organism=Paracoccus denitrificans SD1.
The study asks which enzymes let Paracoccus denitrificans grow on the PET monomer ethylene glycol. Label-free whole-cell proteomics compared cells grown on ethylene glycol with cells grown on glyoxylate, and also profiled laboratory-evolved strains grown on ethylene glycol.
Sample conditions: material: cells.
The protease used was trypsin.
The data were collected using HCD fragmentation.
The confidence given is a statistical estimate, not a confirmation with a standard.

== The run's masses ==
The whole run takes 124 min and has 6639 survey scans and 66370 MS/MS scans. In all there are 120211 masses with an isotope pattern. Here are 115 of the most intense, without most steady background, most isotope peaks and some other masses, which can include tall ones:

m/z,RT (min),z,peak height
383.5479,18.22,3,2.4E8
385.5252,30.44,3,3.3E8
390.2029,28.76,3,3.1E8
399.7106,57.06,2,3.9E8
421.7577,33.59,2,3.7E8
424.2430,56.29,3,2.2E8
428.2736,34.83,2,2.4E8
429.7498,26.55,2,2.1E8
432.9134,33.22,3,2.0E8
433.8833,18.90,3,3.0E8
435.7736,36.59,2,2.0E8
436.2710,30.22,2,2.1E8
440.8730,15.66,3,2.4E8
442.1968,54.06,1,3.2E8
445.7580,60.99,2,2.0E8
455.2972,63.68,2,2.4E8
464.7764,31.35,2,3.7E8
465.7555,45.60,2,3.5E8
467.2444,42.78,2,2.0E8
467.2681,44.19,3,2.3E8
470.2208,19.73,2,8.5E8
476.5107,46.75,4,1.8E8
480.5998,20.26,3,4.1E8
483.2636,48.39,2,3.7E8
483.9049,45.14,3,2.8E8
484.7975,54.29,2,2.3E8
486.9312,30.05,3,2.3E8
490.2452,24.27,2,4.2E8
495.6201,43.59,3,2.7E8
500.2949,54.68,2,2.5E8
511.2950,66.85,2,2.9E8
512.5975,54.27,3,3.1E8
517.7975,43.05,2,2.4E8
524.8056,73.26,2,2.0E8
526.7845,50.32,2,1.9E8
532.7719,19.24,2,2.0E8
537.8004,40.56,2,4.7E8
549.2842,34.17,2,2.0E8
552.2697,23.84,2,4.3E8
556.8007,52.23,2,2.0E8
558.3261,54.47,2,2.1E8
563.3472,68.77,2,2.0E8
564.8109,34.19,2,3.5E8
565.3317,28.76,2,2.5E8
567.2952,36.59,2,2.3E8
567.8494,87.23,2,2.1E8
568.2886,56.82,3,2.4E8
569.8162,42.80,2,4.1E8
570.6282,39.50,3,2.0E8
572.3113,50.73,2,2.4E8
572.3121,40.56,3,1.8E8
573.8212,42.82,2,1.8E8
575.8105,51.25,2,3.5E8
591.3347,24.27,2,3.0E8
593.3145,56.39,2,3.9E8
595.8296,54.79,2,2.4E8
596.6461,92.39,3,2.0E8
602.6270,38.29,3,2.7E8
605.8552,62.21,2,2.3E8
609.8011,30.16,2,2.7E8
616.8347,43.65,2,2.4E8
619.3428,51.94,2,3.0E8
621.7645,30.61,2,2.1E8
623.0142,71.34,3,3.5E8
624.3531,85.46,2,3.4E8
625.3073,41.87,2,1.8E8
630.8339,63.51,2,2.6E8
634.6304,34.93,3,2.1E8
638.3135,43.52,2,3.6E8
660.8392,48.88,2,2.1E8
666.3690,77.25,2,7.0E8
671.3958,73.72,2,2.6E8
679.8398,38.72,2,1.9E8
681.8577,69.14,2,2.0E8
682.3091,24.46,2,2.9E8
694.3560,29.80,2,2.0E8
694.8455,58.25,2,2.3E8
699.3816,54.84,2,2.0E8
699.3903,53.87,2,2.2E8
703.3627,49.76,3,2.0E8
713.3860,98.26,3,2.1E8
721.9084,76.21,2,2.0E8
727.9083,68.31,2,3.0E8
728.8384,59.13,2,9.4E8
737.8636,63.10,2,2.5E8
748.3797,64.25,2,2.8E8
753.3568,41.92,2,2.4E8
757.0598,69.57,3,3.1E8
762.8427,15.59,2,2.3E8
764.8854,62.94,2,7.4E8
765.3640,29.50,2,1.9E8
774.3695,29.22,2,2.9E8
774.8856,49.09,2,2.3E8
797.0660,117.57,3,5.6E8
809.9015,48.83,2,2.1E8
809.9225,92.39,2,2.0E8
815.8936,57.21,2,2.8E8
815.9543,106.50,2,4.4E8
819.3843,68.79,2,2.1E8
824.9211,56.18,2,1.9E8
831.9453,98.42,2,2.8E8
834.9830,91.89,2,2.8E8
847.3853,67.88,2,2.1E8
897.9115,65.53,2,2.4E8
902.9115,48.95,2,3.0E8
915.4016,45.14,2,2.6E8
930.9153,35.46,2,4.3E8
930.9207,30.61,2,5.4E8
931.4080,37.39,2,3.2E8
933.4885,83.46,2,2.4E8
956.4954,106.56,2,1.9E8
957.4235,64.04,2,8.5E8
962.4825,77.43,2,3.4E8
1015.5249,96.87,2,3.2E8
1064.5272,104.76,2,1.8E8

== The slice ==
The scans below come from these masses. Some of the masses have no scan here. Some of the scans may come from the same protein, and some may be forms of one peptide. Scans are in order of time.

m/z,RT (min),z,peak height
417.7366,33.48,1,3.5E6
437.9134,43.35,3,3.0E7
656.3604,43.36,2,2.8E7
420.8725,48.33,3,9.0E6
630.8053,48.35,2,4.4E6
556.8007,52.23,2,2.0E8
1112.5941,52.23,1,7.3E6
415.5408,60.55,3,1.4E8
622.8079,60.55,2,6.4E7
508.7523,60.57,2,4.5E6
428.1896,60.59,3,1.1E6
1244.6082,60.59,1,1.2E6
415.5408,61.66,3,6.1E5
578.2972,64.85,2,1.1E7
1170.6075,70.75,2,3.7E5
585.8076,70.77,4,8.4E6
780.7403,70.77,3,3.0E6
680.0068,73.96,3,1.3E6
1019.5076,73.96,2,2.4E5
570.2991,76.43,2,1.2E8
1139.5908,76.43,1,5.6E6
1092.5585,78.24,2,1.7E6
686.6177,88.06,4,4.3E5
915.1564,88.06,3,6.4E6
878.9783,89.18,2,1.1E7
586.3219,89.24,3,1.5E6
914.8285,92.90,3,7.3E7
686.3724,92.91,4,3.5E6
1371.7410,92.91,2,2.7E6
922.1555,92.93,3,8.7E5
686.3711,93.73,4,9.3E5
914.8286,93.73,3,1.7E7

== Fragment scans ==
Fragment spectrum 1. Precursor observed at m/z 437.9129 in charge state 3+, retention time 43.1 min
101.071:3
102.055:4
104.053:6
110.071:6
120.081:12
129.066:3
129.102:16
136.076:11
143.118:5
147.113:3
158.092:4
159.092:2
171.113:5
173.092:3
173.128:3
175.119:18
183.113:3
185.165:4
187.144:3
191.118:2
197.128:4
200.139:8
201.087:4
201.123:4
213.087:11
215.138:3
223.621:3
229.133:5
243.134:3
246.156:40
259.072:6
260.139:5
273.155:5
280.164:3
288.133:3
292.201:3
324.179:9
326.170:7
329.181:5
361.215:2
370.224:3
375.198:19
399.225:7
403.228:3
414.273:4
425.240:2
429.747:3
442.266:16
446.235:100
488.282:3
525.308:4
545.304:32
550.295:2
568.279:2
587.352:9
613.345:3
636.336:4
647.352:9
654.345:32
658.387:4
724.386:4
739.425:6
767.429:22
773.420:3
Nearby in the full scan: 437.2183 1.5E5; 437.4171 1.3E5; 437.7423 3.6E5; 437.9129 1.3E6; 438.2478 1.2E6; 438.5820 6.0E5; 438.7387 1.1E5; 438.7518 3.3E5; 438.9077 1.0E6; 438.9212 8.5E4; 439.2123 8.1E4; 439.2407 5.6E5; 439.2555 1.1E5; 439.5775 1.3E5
ID: AKEIPDLVAEAR
Confidence: 98%
From: Large ribosomal subunit protein bL25 (rplY, A1B9E9)
Annotated peaks: {"102.055": "imm E", "143.118": "int. VA-28", "158.092": "y1-17", "171.113": "int. VA", "173.092": "int. AE-28", "175.119": "y1", "183.113": "b2-17", "200.139": "b2", "201.087": "int. AE", "213.087": "int. PD", "215.138": "int. EI-28", "223.621": "y4^2", "243.134": "int. EI", "246.156": "y2", "273.155": "y5^2", "326.170": "int. IPD", "329.181": "b3", "375.198": "y3", "399.225": "int. DLVA", "414.273": "a4", "425.240": "b4-17", "442.266": "b4", "446.235": "y4", "545.304": "y5", "636.336": "b6-18", "654.345": "b6", "658.387": "y6", "767.429": "b7", "773.420": "y7"}

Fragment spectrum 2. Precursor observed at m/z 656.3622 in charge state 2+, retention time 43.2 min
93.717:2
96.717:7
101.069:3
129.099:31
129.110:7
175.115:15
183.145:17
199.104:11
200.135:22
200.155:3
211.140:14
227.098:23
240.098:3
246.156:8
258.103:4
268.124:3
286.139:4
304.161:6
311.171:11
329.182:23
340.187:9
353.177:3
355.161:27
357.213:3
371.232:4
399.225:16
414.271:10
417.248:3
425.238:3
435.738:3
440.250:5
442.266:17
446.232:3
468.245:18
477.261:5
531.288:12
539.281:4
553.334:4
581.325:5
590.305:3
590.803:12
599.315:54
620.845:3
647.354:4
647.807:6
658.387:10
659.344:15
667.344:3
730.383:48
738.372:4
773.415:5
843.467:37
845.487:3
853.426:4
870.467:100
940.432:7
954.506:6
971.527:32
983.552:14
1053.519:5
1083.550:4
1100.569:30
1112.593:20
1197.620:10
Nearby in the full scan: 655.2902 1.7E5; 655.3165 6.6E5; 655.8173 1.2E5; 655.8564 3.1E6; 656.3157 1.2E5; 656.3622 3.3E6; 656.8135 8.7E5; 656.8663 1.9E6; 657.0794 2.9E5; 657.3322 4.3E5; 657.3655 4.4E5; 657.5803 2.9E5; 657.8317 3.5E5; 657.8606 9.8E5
Same neutral mass as scan 1, in a different charge state and at about the same time. Recurring here: scan 1's b3, b4, y2, y4, y6 and y7.
ID: AKEIPDLVAEAR
Confidence: 90%
From: Large ribosomal subunit protein bL25 (rplY, A1B9E9)
Annotated peaks: {"246.156": "y2", "311.171": "b3-18", "329.182": "b3", "399.225": "int. DLVA", "414.271": "a4", "425.238": "b4-17", "435.738": "y8^2", "442.266": "b4", "446.232": "y4", "620.845": "y11^2", "658.387": "y6", "773.415": "y7", "870.467": "y8", "983.552": "y9", "1112.593": "y10"}
Looks chimeric with: LPEQLAQNIER [z=2] - y2 304.161, b3 340.187, y3 417.248, b4 468.245, y4 531.288, b5 581.325, y5 659.344, y6 730.383, y7 843.467, y8 971.527, y9 1100.569, y10 1197.620

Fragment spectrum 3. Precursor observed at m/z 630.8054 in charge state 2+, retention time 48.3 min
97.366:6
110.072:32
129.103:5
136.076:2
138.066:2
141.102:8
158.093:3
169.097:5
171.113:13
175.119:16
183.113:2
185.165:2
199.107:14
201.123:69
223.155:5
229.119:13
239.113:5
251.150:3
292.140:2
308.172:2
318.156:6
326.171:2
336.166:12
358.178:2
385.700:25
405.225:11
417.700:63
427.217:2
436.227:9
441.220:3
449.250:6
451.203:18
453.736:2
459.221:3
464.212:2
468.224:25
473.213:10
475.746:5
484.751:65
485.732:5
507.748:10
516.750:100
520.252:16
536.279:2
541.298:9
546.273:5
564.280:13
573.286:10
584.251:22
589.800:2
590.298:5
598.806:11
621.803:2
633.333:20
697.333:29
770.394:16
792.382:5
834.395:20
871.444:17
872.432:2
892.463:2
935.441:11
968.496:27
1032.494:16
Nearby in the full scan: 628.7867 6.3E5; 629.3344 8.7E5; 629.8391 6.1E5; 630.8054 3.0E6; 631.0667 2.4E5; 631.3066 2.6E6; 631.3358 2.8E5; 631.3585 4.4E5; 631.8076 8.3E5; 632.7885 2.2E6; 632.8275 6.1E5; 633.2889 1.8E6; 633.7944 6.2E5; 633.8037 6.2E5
ID: DLPTHIDFM[Oxidation]R
Confidence: 99%
From: Large ribosomal subunit protein bL25 (rplY, A1B9E9)
Annotated peaks: {"110.072": "imm H", "158.093": "y1-17", "171.113": "int. PT-28", "175.119": "y1", "199.107": "int. PT", "201.123": "a2", "223.155": "int. HI-28", "229.119": "b2", "239.113": "int. TH", "251.150": "int. HI", "318.156": "int. PTH-18", "326.171": "b3", "336.166": "int. PTH", "385.700": "y6-64^2", "405.225": "y3-64", "417.700": "y6^2", "427.217": "b4", "436.227": "y7-64^2", "449.250": "int. LPTH", "459.221": "y7-18^2", "468.224": "y7^2", "484.751": "y8-64^2", "507.748": "y8-18^2", "516.750": "y8^2", "520.252": "y4-64", "536.279": "a5", "546.273": "b5-18", "564.280": "b5", "573.286": "y9^2", "584.251": "y4", "598.806": "prec-64^2", "621.803": "prec-18^2", "633.333": "y5-64", "697.333": "y5", "770.394": "y6-64", "792.382": "b7", "834.395": "y6", "871.444": "y7-64", "935.441": "y7", "968.496": "y8-64", "1032.494": "y8"}

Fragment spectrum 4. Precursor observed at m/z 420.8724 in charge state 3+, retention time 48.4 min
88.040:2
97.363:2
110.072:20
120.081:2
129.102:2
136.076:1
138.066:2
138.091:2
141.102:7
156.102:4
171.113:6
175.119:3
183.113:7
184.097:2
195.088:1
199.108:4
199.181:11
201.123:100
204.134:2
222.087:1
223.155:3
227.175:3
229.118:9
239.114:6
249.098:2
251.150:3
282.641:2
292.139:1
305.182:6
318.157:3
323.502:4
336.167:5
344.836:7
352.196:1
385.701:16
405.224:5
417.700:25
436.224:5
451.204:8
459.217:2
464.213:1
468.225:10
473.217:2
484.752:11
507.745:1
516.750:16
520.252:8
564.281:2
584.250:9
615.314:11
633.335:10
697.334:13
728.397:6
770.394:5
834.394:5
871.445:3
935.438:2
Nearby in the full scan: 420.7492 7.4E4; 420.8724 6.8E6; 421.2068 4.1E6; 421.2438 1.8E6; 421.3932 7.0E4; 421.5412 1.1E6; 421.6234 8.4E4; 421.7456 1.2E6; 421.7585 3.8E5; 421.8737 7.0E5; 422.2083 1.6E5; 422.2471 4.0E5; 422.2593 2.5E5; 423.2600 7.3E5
Same neutral mass as scan 3, at another charge and at about the same time. Recurring here: scan 3's y1, y4, y5, y6, y6^2, y7, y7^2 and y8^2.
ID: DLPTHIDFM[Oxidation]R
Confidence: 99%
From: Large ribosomal subunit protein bL25 (rplY, A1B9E9)
Annotated peaks: {"88.040": "a1", "110.072": "imm H", "120.081": "imm F", "171.113": "int. PT-28", "175.119": "y1", "199.108": "int. PT", "201.123": "a2", "223.155": "int. HI-28", "229.118": "b2", "239.114": "int. TH", "251.150": "int. HI", "282.641": "b5^2", "318.157": "int. PTH-18", "336.167": "int. PTH", "344.836": "y8^3", "352.196": "int. THI", "385.701": "y6-64^2", "405.224": "y3-64", "417.700": "y6^2", "436.224": "y7-64^2", "459.217": "y7-18^2", "468.225": "y7^2", "484.752": "y8-64^2", "507.745": "y8-18^2", "516.750": "y8^2", "520.252": "y4-64", "564.281": "b5", "584.250": "y4", "633.335": "y5-64", "697.334": "y5", "770.394": "y6-64", "834.394": "y6", "871.445": "y7-64", "935.438": "y7"}

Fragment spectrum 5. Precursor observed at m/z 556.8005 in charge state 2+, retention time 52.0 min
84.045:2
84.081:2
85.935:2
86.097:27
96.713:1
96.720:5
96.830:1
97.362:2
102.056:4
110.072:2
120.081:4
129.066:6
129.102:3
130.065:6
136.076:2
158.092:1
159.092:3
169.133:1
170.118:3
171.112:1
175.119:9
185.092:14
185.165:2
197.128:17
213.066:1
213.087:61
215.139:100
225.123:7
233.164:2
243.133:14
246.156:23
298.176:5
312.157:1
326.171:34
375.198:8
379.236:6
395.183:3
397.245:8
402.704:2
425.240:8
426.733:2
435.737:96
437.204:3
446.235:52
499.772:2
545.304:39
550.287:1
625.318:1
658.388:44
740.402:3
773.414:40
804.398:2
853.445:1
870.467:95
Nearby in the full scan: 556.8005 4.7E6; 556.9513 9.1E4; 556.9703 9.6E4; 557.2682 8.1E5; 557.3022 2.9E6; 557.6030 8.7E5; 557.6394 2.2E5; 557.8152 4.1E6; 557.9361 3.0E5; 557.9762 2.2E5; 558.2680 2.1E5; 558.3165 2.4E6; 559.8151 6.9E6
Relative to scan 2, this peptide measures about 199.12 Da lighter. Shared peaks include scan 2's y2, y4, y6, y7, y8 and y8^2.
ID: EIPDLVAEAR
Confidence: 99%
From: Large ribosomal subunit protein bL25 (rplY, A1B9E9)
Annotated peaks: {"84.045": "imm E-18", "86.097": "imm L/I", "102.056": "a1", "158.092": "y1-17", "171.112": "int. VA", "175.119": "y1", "185.092": "int. PD-28", "213.087": "int. PD", "215.139": "a2", "225.123": "b2-18", "243.133": "b2", "246.156": "y2", "326.171": "int. IPD", "375.198": "y3", "425.240": "int. PDLV", "426.733": "y8-18^2", "435.737": "y8^2", "437.204": "b4-18", "446.235": "y4", "545.304": "y5", "550.287": "b5-18", "625.318": "int. PDLVAE", "658.388": "y6", "773.414": "y7", "853.445": "y8-17", "870.467": "y8"}

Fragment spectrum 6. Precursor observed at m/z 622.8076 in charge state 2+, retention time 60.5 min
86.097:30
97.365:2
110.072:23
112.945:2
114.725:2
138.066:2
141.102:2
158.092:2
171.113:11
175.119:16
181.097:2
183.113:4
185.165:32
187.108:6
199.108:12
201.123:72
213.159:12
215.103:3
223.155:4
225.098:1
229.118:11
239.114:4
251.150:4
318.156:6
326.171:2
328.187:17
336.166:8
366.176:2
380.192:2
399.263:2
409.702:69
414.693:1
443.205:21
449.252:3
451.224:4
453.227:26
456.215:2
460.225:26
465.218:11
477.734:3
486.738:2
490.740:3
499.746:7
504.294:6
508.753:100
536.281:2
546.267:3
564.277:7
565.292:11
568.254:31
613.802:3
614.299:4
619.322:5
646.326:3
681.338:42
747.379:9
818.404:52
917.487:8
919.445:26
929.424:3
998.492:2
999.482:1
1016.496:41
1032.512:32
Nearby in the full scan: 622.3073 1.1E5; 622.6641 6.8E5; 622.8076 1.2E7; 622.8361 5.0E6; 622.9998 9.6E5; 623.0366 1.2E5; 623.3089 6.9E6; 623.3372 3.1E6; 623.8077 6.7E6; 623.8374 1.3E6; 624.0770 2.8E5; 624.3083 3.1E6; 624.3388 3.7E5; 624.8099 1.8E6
Relative to scan 4, this peptide measures about 15.99 Da lighter. Recurring here: that scan's b2, b5 and y1. Shifted by that mass, divided by the ion's charge: that scan's y4 to 568.254, y5 to 681.338, y6 to 818.404, y6^2 to 409.702, y7 to 919.445.
ID: DLPTHIDFMR
Confidence: 99%
From: Large ribosomal subunit protein bL25 (rplY, A1B9E9)
Annotated peaks: {"86.097": "imm L/I", "110.072": "imm H", "158.092": "y1-17", "171.113": "int. PT-28", "175.119": "y1", "181.097": "int. PT-18", "199.108": "int. PT", "201.123": "a2", "223.155": "int. HI-28", "229.118": "b2", "239.114": "int. TH", "251.150": "int. HI", "318.156": "int. PTH-18", "326.171": "b3", "336.166": "int. PTH", "366.176": "int. HID", "409.702": "y6^2", "449.252": "int. LPTH", "451.224": "y7-18^2", "453.227": "y3", "460.225": "y7^2", "499.746": "y8-18^2", "508.753": "y8^2", "536.281": "a5", "546.267": "b5-18", "564.277": "b5", "565.292": "y9^2", "568.254": "y4", "613.802": "prec-18^2", "614.299": "prec-17^2", "681.338": "y5", "818.404": "y6", "919.445": "y7", "998.492": "y8-18", "1016.496": "y8"}

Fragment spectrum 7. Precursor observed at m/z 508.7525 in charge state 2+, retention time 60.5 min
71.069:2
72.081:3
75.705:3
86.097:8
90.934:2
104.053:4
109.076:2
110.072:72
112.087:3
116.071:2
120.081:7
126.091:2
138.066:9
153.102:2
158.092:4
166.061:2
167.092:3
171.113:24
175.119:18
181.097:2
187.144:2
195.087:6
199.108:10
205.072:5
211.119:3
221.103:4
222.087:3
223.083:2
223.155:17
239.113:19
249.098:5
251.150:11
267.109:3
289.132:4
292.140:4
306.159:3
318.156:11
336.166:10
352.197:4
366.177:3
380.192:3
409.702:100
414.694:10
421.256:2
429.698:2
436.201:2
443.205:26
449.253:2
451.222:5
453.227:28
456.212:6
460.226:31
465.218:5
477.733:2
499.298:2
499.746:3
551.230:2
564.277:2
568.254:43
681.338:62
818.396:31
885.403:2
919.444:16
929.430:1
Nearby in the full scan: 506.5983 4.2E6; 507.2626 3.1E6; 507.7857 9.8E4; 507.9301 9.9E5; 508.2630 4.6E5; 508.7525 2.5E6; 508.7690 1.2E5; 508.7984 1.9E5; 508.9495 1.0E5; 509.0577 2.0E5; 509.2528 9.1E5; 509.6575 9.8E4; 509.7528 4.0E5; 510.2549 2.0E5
Relative to scan 6, the neutral mass is about 228.11 Da lighter. The two peak together, so the shorter may have broken off the longer in the ion source. Recurring here: that scan's y1, y3, y4, y5, y6, y6^2, y7 and y7^2. Moved by the same mass: that scan's b5 to 336.166 (b3 here).
ID: PTHIDFMR
Confidence: 99%
From: Large ribosomal subunit protein bL25 (rplY, A1B9E9)
Annotated peaks: {"86.097": "imm L/I", "104.053": "imm M", "110.072": "imm H", "112.087": "imm R-17", "120.081": "imm F", "158.092": "y1-17", "171.113": "a2", "175.119": "y1", "181.097": "b2-18", "199.108": "b2", "211.119": "int. TH-28", "221.103": "int. TH-18", "223.155": "int. HI-28", "239.113": "int. TH", "251.150": "int. HI", "289.132": "y2-17", "306.159": "y2", "318.156": "b3-18", "336.166": "b3", "352.197": "int. THI", "366.177": "int. HID", "409.702": "y6^2", "421.256": "a4", "436.201": "y3-17", "449.253": "b4", "451.222": "y7-18^2", "453.227": "y3", "460.226": "y7^2", "499.746": "prec-18^2", "551.230": "y4-17", "564.277": "b5", "568.254": "y4", "681.338": "y5", "818.396": "y6", "919.444": "y7"}

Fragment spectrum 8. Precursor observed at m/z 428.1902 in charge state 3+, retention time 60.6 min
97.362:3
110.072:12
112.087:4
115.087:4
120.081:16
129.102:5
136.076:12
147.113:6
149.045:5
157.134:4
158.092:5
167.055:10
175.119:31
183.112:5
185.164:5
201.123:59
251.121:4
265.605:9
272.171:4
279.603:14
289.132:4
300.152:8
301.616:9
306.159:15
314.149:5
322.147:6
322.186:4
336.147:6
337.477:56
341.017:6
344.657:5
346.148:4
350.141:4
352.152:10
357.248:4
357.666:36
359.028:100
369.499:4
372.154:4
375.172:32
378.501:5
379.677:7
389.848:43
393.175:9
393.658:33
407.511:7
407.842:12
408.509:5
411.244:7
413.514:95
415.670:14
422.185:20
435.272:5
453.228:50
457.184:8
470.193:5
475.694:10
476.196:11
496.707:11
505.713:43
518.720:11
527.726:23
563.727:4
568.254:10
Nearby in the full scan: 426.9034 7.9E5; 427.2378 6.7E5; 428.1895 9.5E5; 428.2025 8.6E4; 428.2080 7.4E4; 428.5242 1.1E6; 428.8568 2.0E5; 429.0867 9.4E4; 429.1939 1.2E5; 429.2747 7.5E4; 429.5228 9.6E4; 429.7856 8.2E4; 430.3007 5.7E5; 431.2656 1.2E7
ID: no reliable match

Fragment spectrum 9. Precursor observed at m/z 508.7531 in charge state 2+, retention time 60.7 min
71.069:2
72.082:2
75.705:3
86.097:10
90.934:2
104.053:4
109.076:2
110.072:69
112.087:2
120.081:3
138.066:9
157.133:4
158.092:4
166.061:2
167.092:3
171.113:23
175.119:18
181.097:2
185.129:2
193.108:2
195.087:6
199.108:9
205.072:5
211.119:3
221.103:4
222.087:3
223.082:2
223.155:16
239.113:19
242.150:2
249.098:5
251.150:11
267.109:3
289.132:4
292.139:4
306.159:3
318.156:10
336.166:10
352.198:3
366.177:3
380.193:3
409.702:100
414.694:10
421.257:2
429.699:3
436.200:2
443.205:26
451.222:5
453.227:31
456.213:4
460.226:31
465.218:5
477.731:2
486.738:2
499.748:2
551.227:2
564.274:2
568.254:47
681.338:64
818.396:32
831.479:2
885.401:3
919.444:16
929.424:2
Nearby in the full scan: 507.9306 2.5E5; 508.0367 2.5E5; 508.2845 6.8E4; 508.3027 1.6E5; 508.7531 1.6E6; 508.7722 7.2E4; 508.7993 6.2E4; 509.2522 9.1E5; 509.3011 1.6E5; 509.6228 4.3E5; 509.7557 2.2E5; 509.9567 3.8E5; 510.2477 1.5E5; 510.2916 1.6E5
The same precursor as scan 7 and at about the same time. Recurring here: scan 7's y2, y3, y4, y5, y6, y6^2, y7 and y7^2.
ID: PTHIDFMR
Confidence: 99%
From: Large ribosomal subunit protein bL25 (rplY, A1B9E9)
Annotated peaks: {"86.097": "imm L/I", "104.053": "imm M", "110.072": "imm H", "112.087": "imm R-17", "120.081": "imm F", "158.092": "y1-17", "171.113": "a2", "175.119": "y1", "181.097": "b2-18", "199.108": "b2", "211.119": "int. TH-28", "221.103": "int. TH-18", "223.155": "int. HI-28", "239.113": "int. TH", "251.150": "int. HI", "289.132": "y2-17", "306.159": "y2", "318.156": "b3-18", "336.166": "b3", "352.198": "int. THI", "366.177": "int. HID", "409.702": "y6^2", "436.200": "y3-17", "451.222": "y7-18^2", "453.227": "y3", "460.226": "y7^2", "499.748": "prec-18^2", "551.227": "y4-17", "564.274": "b5", "568.254": "y4", "681.338": "y5", "818.396": "y6", "919.444": "y7"}

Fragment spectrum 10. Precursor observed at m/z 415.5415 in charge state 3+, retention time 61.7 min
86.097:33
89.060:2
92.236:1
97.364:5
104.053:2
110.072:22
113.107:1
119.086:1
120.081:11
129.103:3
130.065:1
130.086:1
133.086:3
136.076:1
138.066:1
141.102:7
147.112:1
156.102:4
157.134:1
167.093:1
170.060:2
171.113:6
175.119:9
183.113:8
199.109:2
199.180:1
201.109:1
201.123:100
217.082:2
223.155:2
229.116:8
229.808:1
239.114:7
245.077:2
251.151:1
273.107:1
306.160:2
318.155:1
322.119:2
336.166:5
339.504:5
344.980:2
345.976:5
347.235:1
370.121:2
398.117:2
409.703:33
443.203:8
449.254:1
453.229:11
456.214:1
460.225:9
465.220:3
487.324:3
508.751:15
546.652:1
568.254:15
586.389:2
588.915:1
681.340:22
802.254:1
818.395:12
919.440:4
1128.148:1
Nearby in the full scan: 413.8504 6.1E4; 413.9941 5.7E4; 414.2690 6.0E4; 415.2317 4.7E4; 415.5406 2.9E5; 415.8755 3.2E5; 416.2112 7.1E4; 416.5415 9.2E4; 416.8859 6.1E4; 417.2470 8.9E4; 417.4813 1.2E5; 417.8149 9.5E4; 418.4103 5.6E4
The same neutral mass as scan 6, in a different charge state. Recurring here: that scan's y3, y4, y5, y6, y6^2, y7, y7^2 and y8^2.
ID: DLPTHIDFMR
Confidence: 99%
From: Large ribosomal subunit protein bL25 (rplY, A1B9E9)
Annotated peaks: {"86.097": "imm L/I", "104.053": "imm M", "110.072": "imm H", "120.081": "imm F", "171.113": "int. PT-28", "175.119": "y1", "199.109": "int. PT", "201.123": "a2", "223.155": "int. HI-28", "229.116": "b2", "239.114": "int. TH", "251.151": "int. HI", "306.160": "y2", "318.155": "int. PTH-18", "336.166": "int. PTH", "339.504": "y8^3", "409.703": "y6^2", "453.229": "y3", "460.225": "y7^2", "508.751": "y8^2", "568.254": "y4", "681.340": "y5", "818.395": "y6", "919.440": "y7"}

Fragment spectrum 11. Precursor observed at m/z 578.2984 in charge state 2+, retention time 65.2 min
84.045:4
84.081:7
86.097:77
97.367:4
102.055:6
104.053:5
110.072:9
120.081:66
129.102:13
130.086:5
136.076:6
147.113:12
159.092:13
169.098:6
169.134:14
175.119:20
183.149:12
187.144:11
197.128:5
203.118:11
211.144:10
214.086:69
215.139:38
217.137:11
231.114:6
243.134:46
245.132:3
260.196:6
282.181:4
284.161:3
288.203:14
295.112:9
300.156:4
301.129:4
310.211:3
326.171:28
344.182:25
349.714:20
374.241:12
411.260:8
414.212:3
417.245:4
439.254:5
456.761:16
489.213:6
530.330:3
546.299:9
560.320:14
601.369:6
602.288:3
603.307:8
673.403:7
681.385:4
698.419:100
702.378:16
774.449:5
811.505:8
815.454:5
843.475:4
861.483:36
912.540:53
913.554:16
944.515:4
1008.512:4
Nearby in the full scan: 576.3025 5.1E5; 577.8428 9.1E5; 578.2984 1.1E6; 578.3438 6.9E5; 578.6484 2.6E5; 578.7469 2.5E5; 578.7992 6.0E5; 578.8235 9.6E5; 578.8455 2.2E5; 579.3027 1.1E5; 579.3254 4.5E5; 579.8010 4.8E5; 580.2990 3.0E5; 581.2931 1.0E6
ID: FM[Oxidation]STLWNLK
Confidence: 99%
From: Large ribosomal subunit protein bL25 (rplY, A1B9E9)
Annotated peaks: {"84.081": "imm K-17", "86.097": "imm L/I", "104.053": "imm M", "120.081": "imm F", "129.102": "y1-18", "130.086": "y1-17", "147.113": "y1", "159.092": "imm W", "231.114": "b2-64", "260.196": "y2", "295.112": "b2", "374.241": "y3", "414.212": "int. LWN", "546.299": "prec-64^2", "560.320": "y4", "673.403": "y5", "774.449": "y6", "843.475": "y7-18", "861.483": "y7", "944.515": "y8-64", "1008.512": "y8"}
Looks chimeric with: LETLPAIIER [z=2] - y1 175.119, b2 243.134, b3 344.182, y3 417.245, y4 530.330, y5 601.369, y6 698.419, y7 811.505

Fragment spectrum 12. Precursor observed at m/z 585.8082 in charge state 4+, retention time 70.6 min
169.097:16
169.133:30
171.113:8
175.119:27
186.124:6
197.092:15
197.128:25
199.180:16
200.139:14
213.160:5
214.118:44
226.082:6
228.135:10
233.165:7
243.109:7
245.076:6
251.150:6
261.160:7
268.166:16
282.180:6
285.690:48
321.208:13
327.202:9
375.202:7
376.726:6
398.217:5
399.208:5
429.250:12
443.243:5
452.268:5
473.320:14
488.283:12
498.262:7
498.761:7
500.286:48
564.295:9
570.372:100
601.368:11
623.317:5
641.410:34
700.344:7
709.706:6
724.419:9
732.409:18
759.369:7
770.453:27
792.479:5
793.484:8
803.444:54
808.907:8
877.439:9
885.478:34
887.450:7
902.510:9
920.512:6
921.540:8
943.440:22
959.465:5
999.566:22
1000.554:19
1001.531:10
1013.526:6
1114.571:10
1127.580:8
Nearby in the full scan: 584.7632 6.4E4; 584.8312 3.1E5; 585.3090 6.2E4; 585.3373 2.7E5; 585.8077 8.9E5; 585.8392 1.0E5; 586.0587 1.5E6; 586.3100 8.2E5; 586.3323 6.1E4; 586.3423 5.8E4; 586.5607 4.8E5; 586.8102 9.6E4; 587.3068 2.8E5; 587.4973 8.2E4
ID: VNLFIHVNFENQDEAPGLKR
Confidence: 99%
From: Large ribosomal subunit protein bL25 (rplY, A1B9E9)
Annotated peaks: {"169.097": "int. AP", "171.113": "int. GL", "175.119": "y1", "186.124": "a2", "197.092": "b2-17", "200.139": "y3-17^2", "214.118": "b2", "228.135": "int. NL", "233.165": "int. LF-28", "243.109": "int. NQ", "245.076": "int. DE", "251.150": "int. IH", "261.160": "int. LF", "268.166": "int. PGL", "285.690": "y5^2", "321.208": "y6^2", "327.202": "b3", "375.202": "int. NLF", "376.726": "y7-18^2", "398.217": "int. FIH", "443.243": "y8^2", "473.320": "y4", "498.761": "y9-17^2", "564.295": "y10^2", "570.372": "y5", "641.410": "y6", "709.706": "y18^3", "724.419": "b6", "759.369": "y13^2", "770.453": "y7", "808.907": "y14^2", "877.439": "y15^2", "885.478": "y8", "1127.580": "y10"}

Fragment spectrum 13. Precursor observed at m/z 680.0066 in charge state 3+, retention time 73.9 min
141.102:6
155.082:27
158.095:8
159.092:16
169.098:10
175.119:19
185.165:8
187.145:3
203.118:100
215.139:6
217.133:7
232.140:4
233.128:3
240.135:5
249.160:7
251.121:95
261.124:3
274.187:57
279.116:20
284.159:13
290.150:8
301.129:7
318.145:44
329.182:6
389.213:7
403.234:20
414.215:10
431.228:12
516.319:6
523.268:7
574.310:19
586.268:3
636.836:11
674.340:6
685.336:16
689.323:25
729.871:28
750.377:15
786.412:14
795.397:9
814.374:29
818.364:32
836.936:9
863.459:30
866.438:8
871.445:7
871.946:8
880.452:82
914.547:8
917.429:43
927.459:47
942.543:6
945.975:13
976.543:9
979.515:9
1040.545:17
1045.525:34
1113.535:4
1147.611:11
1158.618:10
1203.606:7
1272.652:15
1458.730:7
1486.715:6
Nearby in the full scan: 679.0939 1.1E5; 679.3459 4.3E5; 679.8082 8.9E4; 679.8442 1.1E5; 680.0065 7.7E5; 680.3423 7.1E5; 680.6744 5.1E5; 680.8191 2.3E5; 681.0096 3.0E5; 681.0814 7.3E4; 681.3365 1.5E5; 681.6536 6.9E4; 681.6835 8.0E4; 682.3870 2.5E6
ID: FMSTLWNLKVEGQDDVR
Confidence: 99%
From: Large ribosomal subunit protein bL25 (rplY, A1B9E9)
Annotated peaks: {"159.092": "imm W", "175.119": "y1", "187.145": "int. TL-28", "215.139": "int. TL", "251.121": "a2", "274.187": "y2", "279.116": "b2", "301.129": "int. WN", "389.213": "y3", "414.215": "int. LWN", "523.268": "y9^2", "636.836": "y11^2", "689.323": "y6", "729.871": "y12^2", "786.412": "y13^2", "818.364": "y7", "836.936": "y14^2", "871.445": "y15-18^2", "871.946": "y15-17^2", "880.452": "y15^2", "917.429": "y8", "945.975": "y16^2", "1045.525": "y9", "1158.618": "y10", "1272.652": "y11", "1458.730": "y12"}
Looks chimeric with: IVPALATLAYDGR [z=2] - y2 232.140, y7 795.397, y8 866.438, y9 979.515, y11 1147.611

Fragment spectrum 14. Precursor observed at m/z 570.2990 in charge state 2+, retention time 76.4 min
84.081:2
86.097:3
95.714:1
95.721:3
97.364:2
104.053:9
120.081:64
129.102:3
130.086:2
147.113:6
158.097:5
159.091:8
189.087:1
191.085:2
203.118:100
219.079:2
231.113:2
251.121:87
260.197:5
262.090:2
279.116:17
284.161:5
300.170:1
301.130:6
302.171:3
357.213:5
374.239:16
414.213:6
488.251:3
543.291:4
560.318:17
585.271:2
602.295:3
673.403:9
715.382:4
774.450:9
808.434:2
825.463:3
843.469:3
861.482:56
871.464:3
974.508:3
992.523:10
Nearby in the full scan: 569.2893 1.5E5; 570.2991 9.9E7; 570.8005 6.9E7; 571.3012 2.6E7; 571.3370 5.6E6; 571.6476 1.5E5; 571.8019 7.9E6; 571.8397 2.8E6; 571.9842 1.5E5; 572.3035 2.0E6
Against scan 11, the neutral mass is about 16.00 Da lighter. The peaks in common include that scan's y1, y2, y3, y4, y5, y6 and y7. Shifted by that mass: that scan's b2 to 279.116, y8 to 992.523.
ID: FMSTLWNLK
Confidence: 99%
From: Large ribosomal subunit protein bL25 (rplY, A1B9E9)
Annotated peaks: {"84.081": "imm K-17", "86.097": "imm L/I", "104.053": "imm M", "120.081": "imm F", "129.102": "y1-18", "130.086": "y1-17", "147.113": "y1", "159.091": "imm W", "189.087": "int. ST", "191.085": "int. MS-28", "219.079": "int. MS", "251.121": "a2", "260.197": "y2", "279.116": "b2", "284.161": "int. STL-18", "300.170": "int. LW", "301.130": "int. WN", "302.171": "int. STL", "357.213": "y3-17", "374.239": "y3", "414.213": "int. LWN", "488.251": "y8-17^2", "543.291": "y4-17", "560.318": "y4", "673.403": "y5", "774.450": "y6", "843.469": "y7-18", "861.482": "y7", "974.508": "y8-18", "992.523": "y8"}

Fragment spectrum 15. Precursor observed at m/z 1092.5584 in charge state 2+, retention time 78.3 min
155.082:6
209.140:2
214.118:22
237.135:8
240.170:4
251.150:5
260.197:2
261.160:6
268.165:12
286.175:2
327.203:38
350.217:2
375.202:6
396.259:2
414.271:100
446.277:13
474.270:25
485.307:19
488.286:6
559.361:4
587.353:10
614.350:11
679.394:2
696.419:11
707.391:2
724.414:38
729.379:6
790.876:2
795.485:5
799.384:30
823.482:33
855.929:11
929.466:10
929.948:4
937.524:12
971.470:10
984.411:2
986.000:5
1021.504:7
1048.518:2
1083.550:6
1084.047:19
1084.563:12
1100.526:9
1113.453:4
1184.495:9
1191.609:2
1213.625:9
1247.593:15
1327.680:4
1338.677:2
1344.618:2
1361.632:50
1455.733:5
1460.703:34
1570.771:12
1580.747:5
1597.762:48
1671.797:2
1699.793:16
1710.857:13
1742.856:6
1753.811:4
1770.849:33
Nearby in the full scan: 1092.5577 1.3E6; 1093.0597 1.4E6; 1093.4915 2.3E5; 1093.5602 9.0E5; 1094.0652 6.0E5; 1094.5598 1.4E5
Relative to scan 12, the neutral mass is about 156.10 Da lighter. Shared peaks include that scan's b2, b3 and b6. Moved by the same mass: that scan's y5 to 414.271 (y4 here), y6 to 485.307 (y5 here), y7 to 614.350 (y6 here), y8 to 729.379 (y7 here), y10 to 971.470 (y9 here).
ID: VNLFIHVNFENQDEAPGLK
Confidence: 99%
From: Large ribosomal subunit protein bL25 (rplY, A1B9E9)
Annotated peaks: {"155.082": "int. PG", "209.140": "int. HV-28", "214.118": "b2", "237.135": "int. HV", "251.150": "int. IH", "260.197": "y2", "261.160": "int. LF", "268.165": "int. PGL", "327.203": "b3", "350.217": "int. IHV", "375.202": "int. NLF", "396.259": "y4-18", "414.271": "y4", "446.277": "a4", "474.270": "b4", "485.307": "y5", "488.286": "int. NLFI", "559.361": "a5", "587.353": "b5", "614.350": "y6", "696.419": "a6", "707.391": "b6-17", "724.414": "b6", "729.379": "y7", "790.876": "y14-17^2", "795.485": "a7", "799.384": "y14^2", "823.482": "b7", "855.929": "y15^2", "929.466": "y16^2", "937.524": "b8", "971.470": "y9", "986.000": "y17^2", "1083.550": "prec-18^2", "1084.047": "prec-17^2", "1100.526": "y10", "1213.625": "b10", "1247.593": "y11", "1327.680": "b11", "1344.618": "y12-17", "1361.632": "y12", "1455.733": "b12", "1460.703": "y13", "1570.771": "b13", "1580.747": "y14-17", "1597.762": "y14", "1699.793": "b14", "1710.857": "y15", "1742.856": "a15", "1753.811": "b15-17", "1770.849": "b15"}

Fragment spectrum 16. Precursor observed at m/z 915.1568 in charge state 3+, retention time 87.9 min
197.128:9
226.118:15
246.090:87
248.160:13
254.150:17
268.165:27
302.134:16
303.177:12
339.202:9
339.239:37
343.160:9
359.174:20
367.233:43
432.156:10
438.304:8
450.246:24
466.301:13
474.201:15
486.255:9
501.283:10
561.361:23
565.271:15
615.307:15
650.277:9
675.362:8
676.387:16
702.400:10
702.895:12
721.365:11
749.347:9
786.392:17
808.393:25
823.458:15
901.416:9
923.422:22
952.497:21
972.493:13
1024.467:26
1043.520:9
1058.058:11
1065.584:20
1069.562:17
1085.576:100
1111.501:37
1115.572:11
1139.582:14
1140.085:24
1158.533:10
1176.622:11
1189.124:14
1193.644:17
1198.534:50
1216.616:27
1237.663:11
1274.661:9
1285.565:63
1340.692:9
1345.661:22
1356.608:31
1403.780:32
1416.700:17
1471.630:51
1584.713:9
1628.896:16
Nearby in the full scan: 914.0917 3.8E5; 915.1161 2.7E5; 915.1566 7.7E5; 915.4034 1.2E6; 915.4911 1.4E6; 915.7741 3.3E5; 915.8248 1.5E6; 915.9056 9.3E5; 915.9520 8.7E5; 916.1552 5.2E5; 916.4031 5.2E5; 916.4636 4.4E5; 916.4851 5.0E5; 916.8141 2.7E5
ID: VPGIVYGDGKEPQPIQIEFN[Deamidated]SLLTK
Confidence: 99%
From: Large ribosomal subunit protein bL25 (rplY, A1B9E9)
Annotated peaks: {"197.128": "b2", "248.160": "y2", "254.150": "b3", "268.165": "int. PGI", "339.202": "int. QPI", "339.239": "a4", "367.233": "b4", "466.301": "b5", "561.361": "y5", "676.387": "y6", "702.400": "y12^2", "823.458": "y7", "952.497": "y8", "1058.058": "y19^2", "1065.584": "y9", "1115.572": "b11", "1139.582": "y20^2", "1140.085": "y20^2 13C", "1176.622": "y10-17", "1189.124": "y21^2", "1193.644": "y10", "1340.692": "b13", "1403.780": "y12", "1628.896": "y14"}

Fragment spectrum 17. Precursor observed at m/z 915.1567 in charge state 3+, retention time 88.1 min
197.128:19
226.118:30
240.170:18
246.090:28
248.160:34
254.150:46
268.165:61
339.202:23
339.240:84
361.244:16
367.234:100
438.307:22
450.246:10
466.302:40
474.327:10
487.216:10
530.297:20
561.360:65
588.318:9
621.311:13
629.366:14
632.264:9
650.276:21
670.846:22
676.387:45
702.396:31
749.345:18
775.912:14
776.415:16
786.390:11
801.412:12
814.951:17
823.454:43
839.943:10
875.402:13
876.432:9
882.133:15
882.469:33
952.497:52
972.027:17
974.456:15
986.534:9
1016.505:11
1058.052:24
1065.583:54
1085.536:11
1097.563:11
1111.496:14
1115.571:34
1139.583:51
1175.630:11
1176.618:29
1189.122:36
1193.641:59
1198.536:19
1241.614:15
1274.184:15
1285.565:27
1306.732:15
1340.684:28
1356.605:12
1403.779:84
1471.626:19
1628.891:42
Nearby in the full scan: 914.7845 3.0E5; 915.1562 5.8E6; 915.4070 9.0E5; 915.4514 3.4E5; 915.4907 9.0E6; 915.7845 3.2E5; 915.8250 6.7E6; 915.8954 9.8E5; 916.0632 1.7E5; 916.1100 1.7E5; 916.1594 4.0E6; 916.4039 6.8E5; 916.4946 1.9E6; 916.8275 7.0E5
Same precursor as scan 16 and at about the same time. Recurring here: scan 16's y9, y10, y12, y12^2, y14, y19^2, y20^2 and y21^2.
ID: VPGIVYGDGKEPQPIQIEFN[Deamidated]SLLTK
Confidence: 99%
From: Large ribosomal subunit protein bL25 (rplY, A1B9E9)
Annotated peaks: {"197.128": "b2", "226.118": "int. PQ", "248.160": "y2", "254.150": "b3", "268.165": "int. PGI", "339.202": "int. QPI", "339.240": "a4", "361.244": "y3", "367.234": "b4", "438.307": "a5", "466.302": "b5", "474.327": "y4", "530.297": "int. PGIVY", "561.360": "y5", "588.318": "y10-18^2", "629.366": "b6", "670.846": "b13^2", "676.387": "y6", "702.396": "y12^2", "775.912": "b15^2", "776.415": "b15^2 13C", "801.412": "b8", "814.951": "y14^2", "823.454": "y7", "839.943": "b16^2", "882.133": "y24^3", "882.469": "y24^3 13C", "952.497": "y8", "972.027": "y17^2", "986.534": "b10", "1058.052": "y19^2", "1065.583": "y9", "1097.563": "b11-18", "1115.571": "b11", "1139.583": "y20^2", "1175.630": "y10-18", "1176.618": "y10-17", "1189.122": "y21^2", "1193.641": "y10", "1306.732": "y11", "1340.684": "b13", "1403.779": "y12", "1628.891": "y14"}

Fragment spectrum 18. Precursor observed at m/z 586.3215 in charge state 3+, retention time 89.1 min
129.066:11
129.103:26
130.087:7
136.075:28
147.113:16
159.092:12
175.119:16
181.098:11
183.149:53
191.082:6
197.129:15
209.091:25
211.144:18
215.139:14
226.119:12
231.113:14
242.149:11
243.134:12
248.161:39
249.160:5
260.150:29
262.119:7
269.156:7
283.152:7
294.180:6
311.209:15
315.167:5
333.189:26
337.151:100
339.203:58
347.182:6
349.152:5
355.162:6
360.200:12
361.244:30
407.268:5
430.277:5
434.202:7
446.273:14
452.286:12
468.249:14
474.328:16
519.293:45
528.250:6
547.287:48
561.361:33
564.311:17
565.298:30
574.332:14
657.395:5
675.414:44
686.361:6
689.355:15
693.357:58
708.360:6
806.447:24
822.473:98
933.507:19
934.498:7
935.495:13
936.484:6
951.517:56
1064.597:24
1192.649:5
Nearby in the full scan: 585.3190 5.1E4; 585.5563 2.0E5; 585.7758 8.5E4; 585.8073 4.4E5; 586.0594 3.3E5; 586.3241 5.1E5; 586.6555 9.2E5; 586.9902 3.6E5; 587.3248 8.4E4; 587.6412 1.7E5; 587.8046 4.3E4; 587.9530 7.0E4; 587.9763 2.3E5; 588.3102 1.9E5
Against scan 17, this peptide measures about 986.51 Da lighter. Recurring here: scan 17's y2, y3, y4 and y5.
ID: EPQPIQIEFNSLLTK
Confidence: 99%
From: Large ribosomal subunit protein bL25 (rplY, A1B9E9)
Annotated peaks: {"129.103": "y1-18", "130.087": "y1-17", "147.113": "y1", "183.149": "int. PI-28", "197.129": "int. LT-18", "209.091": "b2-18", "211.144": "int. PI", "215.139": "int. LT", "226.119": "int. PQ", "242.149": "int. IQ", "243.134": "int. IE", "248.161": "y2", "262.119": "int. FN", "315.167": "int. NSL", "337.151": "b3-18", "339.203": "int. QPI", "349.152": "int. FNS", "355.162": "b3", "361.244": "y3", "434.202": "b4-18", "452.286": "int. PIQI", "474.328": "y4", "547.287": "b5-18", "561.361": "y5", "564.311": "int. PQPIQ", "565.298": "b5", "657.395": "y6-18", "693.357": "b6", "806.447": "b7", "822.473": "y7", "933.507": "y8-18", "934.498": "y8-17", "951.517": "y8", "1064.597": "y9", "1192.649": "y10"}
Looks chimeric with: KQSEFTKPIWEYLDGAIGTR [z=4] - y1 175.119, y3 333.189, y4 446.273, y6 574.332, y7 689.355

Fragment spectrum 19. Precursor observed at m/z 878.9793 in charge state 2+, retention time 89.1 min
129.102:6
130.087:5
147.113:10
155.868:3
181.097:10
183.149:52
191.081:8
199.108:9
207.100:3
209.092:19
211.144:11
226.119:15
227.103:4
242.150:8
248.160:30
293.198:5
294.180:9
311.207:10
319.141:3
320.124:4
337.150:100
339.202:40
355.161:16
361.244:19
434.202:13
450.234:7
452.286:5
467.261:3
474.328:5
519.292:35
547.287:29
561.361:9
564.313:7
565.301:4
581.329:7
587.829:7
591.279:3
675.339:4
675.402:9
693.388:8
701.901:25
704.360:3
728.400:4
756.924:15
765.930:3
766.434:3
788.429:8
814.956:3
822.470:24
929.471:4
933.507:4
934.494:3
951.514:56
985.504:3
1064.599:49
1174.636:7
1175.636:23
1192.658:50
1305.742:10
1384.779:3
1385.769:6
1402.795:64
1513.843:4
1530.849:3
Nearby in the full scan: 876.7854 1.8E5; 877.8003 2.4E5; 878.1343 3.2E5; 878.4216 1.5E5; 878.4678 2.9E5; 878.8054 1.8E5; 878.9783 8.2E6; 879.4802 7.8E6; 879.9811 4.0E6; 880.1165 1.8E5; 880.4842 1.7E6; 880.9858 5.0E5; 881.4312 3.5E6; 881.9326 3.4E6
Same neutral mass as scan 18, in a different charge state and at about the same time. Recurring here: that scan's y2, y3, y4, y5, y7, y8, y9 and y10.
ID: EPQPIQIEFNSLLTK
Confidence: 99%
From: Large ribosomal subunit protein bL25 (rplY, A1B9E9)
Annotated peaks: {"129.102": "y1-18", "130.087": "y1-17", "147.113": "y1", "183.149": "int. PI-28", "199.108": "a2", "209.092": "b2-18", "211.144": "int. PI", "226.119": "int. PQ", "227.103": "b2", "242.150": "int. IQ", "248.160": "y2", "337.150": "b3-18", "339.202": "int. QPI", "355.161": "b3", "361.244": "y3", "434.202": "b4-18", "452.286": "int. PIQI", "467.261": "int. QPIQ", "474.328": "y4", "547.287": "b5-18", "561.361": "y5", "564.313": "int. PQPIQ", "565.301": "b5", "581.329": "int. PIQIE", "587.829": "y10-18^2", "675.339": "b6-18", "675.402": "y6", "693.388": "y12-17^2", "701.901": "y12^2", "728.400": "int. PIQIEF", "756.924": "y13-18^2", "765.930": "y13^2", "766.434": "y13^2 13C", "788.429": "b7-18", "822.470": "y7", "933.507": "y8-18", "934.494": "y8-17", "951.514": "y8", "1064.599": "y9", "1174.636": "y10-18", "1175.636": "y10-17", "1192.658": "y10", "1305.742": "y11", "1384.779": "y12-18", "1385.769": "y12-17", "1402.795": "y12", "1530.849": "y13"}

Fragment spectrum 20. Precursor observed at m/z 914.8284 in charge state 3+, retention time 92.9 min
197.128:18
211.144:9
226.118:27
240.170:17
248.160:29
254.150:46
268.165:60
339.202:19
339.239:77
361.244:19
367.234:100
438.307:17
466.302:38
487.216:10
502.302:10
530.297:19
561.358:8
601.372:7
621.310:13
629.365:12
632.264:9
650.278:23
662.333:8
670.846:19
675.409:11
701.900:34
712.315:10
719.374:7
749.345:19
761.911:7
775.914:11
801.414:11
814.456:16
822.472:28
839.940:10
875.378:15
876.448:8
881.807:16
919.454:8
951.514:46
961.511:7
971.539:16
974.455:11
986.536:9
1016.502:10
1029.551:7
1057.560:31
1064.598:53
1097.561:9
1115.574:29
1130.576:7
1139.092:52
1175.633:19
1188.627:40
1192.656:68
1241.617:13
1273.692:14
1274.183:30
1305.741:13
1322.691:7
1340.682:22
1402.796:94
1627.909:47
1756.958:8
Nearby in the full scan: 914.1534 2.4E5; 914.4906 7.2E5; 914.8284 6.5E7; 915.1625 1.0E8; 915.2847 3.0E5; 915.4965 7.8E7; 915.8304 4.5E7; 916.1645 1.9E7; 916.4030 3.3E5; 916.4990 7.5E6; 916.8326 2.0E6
Against scan 17, the neutral mass is about 0.98 Da lighter. The peaks in common include scan 17's b11, b13, b13^2, b15^2, b16^2, y2, y3 and y5. Shifted by that mass: that scan's y6 to 675.409, y7 to 822.472, y8 to 951.514, y9 to 1064.598, y10 to 1192.656.
ID: VPGIVYGDGKEPQPIQIEFNSLLTK
Confidence: 99%
From: Large ribosomal subunit protein bL25 (rplY, A1B9E9)
Annotated peaks: {"197.128": "b2", "211.144": "int. PI", "226.118": "int. PQ", "248.160": "y2", "254.150": "b3", "268.165": "int. PGI", "339.202": "int. QPI", "339.239": "a4", "361.244": "y3", "367.234": "b4", "438.307": "a5", "466.302": "b5", "530.297": "int. PGIVY", "561.358": "y5", "601.372": "a6", "629.365": "b6", "662.333": "b13-17^2", "670.846": "b13^2", "675.409": "y6", "701.900": "y12^2", "719.374": "b14^2", "775.914": "b15^2", "801.414": "b8", "814.456": "y14^2", "822.472": "y7", "839.940": "b16^2", "881.807": "y24^3", "951.514": "y8", "971.539": "y17^2", "986.536": "b10", "1057.560": "y19^2", "1064.598": "y9", "1097.561": "b11-18", "1115.574": "b11", "1130.576": "y20-17^2", "1139.092": "y20^2", "1175.633": "y10-17", "1188.627": "y21^2", "1192.656": "y10", "1305.741": "y11", "1340.682": "b13", "1402.796": "y12", "1627.909": "y14", "1756.958": "y15"}

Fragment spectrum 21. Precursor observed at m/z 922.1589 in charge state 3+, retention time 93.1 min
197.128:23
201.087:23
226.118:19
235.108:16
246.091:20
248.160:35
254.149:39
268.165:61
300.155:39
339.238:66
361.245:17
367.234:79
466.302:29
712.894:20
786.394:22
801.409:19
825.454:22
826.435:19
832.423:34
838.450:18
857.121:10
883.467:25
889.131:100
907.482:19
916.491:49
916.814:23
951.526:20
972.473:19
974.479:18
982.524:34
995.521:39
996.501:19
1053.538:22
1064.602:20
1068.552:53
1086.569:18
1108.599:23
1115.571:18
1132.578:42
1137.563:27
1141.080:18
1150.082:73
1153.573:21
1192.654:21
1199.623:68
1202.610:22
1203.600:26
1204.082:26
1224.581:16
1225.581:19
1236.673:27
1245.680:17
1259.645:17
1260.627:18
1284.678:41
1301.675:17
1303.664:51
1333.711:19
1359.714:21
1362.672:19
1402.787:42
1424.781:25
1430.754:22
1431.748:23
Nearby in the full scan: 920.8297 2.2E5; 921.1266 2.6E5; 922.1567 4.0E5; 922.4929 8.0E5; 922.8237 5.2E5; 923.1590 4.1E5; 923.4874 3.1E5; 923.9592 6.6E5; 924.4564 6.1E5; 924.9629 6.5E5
ID: unassigned

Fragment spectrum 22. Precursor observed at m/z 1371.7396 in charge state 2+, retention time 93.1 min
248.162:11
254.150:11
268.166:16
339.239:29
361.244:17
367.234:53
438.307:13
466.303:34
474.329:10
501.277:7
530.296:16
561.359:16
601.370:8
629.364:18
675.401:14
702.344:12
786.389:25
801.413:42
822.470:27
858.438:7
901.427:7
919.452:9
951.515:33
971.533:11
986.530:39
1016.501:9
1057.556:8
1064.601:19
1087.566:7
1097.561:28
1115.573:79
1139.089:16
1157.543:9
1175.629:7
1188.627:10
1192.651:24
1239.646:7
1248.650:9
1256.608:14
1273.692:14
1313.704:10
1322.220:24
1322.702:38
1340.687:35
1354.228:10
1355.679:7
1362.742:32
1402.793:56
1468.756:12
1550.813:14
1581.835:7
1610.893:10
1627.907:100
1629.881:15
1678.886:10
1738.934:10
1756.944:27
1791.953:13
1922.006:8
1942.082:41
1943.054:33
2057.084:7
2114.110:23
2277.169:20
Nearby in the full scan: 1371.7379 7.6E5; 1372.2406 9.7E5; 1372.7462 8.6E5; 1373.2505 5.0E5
Same neutral mass as scan 20, in a different charge state and at about the same time. Recurring here: that scan's y10, y12, y14, y15, y17^2, y19^2, y20^2 and y21^2.
ID: VPGIVYGDGKEPQPIQIEFNSLLTK
Confidence: 99%
From: Large ribosomal subunit protein bL25 (rplY, A1B9E9)
Annotated peaks: {"248.162": "y2", "254.150": "b3", "268.166": "int. PGI", "339.239": "a4", "361.244": "y3", "367.234": "b4", "438.307": "a5", "466.303": "b5", "474.329": "y4", "530.296": "int. PGIVY", "561.359": "y5", "601.370": "a6", "629.364": "b6", "675.401": "y6", "801.413": "b8", "822.470": "y7", "858.438": "b9", "951.515": "y8", "971.533": "y17^2", "986.530": "b10", "1057.556": "y19^2", "1064.601": "y9", "1097.561": "b11-18", "1115.573": "b11", "1139.089": "y20^2", "1175.629": "y10-17", "1188.627": "y21^2", "1192.651": "y10", "1239.646": "b23-17^2", "1273.692": "y23^2", "1313.704": "y24-17^2", "1322.220": "y24^2", "1340.687": "b13", "1362.742": "prec-18^2", "1402.793": "y12", "1550.813": "b15", "1610.893": "y14-17", "1627.907": "y14", "1678.886": "b16", "1738.934": "y15-18", "1756.944": "y15", "1791.953": "b17", "1942.082": "y17", "2057.084": "y18", "2114.110": "y19", "2277.169": "y20"}

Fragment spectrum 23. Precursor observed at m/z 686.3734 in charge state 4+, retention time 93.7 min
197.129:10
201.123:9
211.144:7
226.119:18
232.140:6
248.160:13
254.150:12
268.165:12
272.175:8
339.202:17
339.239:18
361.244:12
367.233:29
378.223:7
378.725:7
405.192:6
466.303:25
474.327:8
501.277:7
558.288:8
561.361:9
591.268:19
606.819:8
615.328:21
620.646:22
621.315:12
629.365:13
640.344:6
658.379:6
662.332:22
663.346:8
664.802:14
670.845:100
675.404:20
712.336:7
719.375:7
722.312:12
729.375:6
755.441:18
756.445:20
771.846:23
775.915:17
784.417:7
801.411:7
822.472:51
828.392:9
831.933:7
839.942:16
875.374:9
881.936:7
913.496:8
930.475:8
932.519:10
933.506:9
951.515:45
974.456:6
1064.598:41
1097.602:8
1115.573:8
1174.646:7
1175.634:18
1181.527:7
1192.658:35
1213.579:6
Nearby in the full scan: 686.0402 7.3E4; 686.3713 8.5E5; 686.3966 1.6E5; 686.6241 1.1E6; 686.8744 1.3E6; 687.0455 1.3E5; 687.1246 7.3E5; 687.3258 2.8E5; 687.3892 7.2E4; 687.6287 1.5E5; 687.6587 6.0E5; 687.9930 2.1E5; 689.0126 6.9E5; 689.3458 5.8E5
Same neutral mass as scan 22, in a different charge state. Recurring here: that scan's y3, y4, y5, y6, y7, y8, y9 and y10.
ID: VPGIVYGDGKEPQPIQIEFNSLLTK
Confidence: 99%
From: Large ribosomal subunit protein bL25 (rplY, A1B9E9)
Annotated peaks: {"197.129": "b2", "201.123": "int. SL", "211.144": "int. PI", "226.119": "int. PQ", "248.160": "y2", "254.150": "b3", "268.165": "int. PGI", "272.175": "y5-18^2", "339.202": "int. QPI", "339.239": "a4", "361.244": "y3", "367.233": "b4", "466.303": "b5", "474.327": "y4", "558.288": "b11^2", "561.361": "y5", "606.819": "b12^2", "629.365": "b6", "658.379": "y6-17", "662.332": "b13-17^2", "670.845": "b13^2", "675.404": "y6", "719.375": "b14^2", "775.915": "b15^2", "801.411": "b8", "822.472": "y7", "839.942": "b16^2", "933.506": "y8-18", "951.515": "y8", "1064.598": "y9", "1115.573": "b11", "1174.646": "y10-18", "1175.634": "y10-17", "1192.658": "y10"}

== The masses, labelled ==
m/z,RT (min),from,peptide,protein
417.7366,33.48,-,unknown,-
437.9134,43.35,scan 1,AKEIPDLVAEAR,rplY
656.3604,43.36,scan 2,AKEIPDLVAEAR,rplY
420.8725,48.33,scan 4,DLPTHIDFM[Oxidation]R,rplY
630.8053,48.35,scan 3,DLPTHIDFM[Oxidation]R,rplY
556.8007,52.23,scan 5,EIPDLVAEAR,rplY
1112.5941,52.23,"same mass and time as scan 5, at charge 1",EIPDLVAEAR,rplY
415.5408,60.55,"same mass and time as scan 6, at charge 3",DLPTHIDFMR,rplY
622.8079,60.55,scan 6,DLPTHIDFMR,rplY
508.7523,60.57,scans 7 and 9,PTHIDFMR,rplY
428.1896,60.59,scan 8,unknown,-
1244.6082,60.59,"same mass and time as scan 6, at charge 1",DLPTHIDFMR,rplY
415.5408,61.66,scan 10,DLPTHIDFMR,rplY
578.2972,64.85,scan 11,FM[Oxidation]STLWNLK,rplY
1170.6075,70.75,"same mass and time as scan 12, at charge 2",VNLFIHVNFENQDEAPGLKR,rplY
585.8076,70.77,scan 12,VNLFIHVNFENQDEAPGLKR,rplY
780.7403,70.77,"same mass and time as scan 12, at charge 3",VNLFIHVNFENQDEAPGLKR,rplY
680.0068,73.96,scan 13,FMSTLWNLKVEGQDDVR,rplY
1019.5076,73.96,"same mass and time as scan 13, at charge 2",FMSTLWNLKVEGQDDVR,rplY
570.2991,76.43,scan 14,FMSTLWNLK,rplY
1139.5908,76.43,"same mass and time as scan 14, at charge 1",FMSTLWNLK,rplY
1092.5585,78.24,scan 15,VNLFIHVNFENQDEAPGLK,rplY
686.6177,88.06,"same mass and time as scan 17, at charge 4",VPGIVYGDGKEPQPIQIEFN[Deamidated]SLLTK,rplY
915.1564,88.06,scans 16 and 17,VPGIVYGDGKEPQPIQIEFN[Deamidated]SLLTK,rplY
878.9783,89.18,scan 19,EPQPIQIEFNSLLTK,rplY
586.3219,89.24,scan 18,EPQPIQIEFNSLLTK,rplY
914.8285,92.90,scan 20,VPGIVYGDGKEPQPIQIEFNSLLTK,rplY
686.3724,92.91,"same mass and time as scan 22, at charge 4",VPGIVYGDGKEPQPIQIEFNSLLTK,rplY
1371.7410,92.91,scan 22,VPGIVYGDGKEPQPIQIEFNSLLTK,rplY
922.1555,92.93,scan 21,unknown,-
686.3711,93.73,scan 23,VPGIVYGDGKEPQPIQIEFNSLLTK,rplY
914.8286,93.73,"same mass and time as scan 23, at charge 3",VPGIVYGDGKEPQPIQIEFNSLLTK,rplY

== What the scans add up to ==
- Scans 1, 2, 3, 4, 5, 6, 7, 9, 10, 11, 12, 13, 14, 15, 16, 17, 18, 19, 20, 22 and 23: 10 peptides of Large ribosomal subunit protein bL25 (rplY, A1B9E9). These scans cover residues 2-13, 30-54, 60-76, 89-98 and 105-124 of its 208 residues.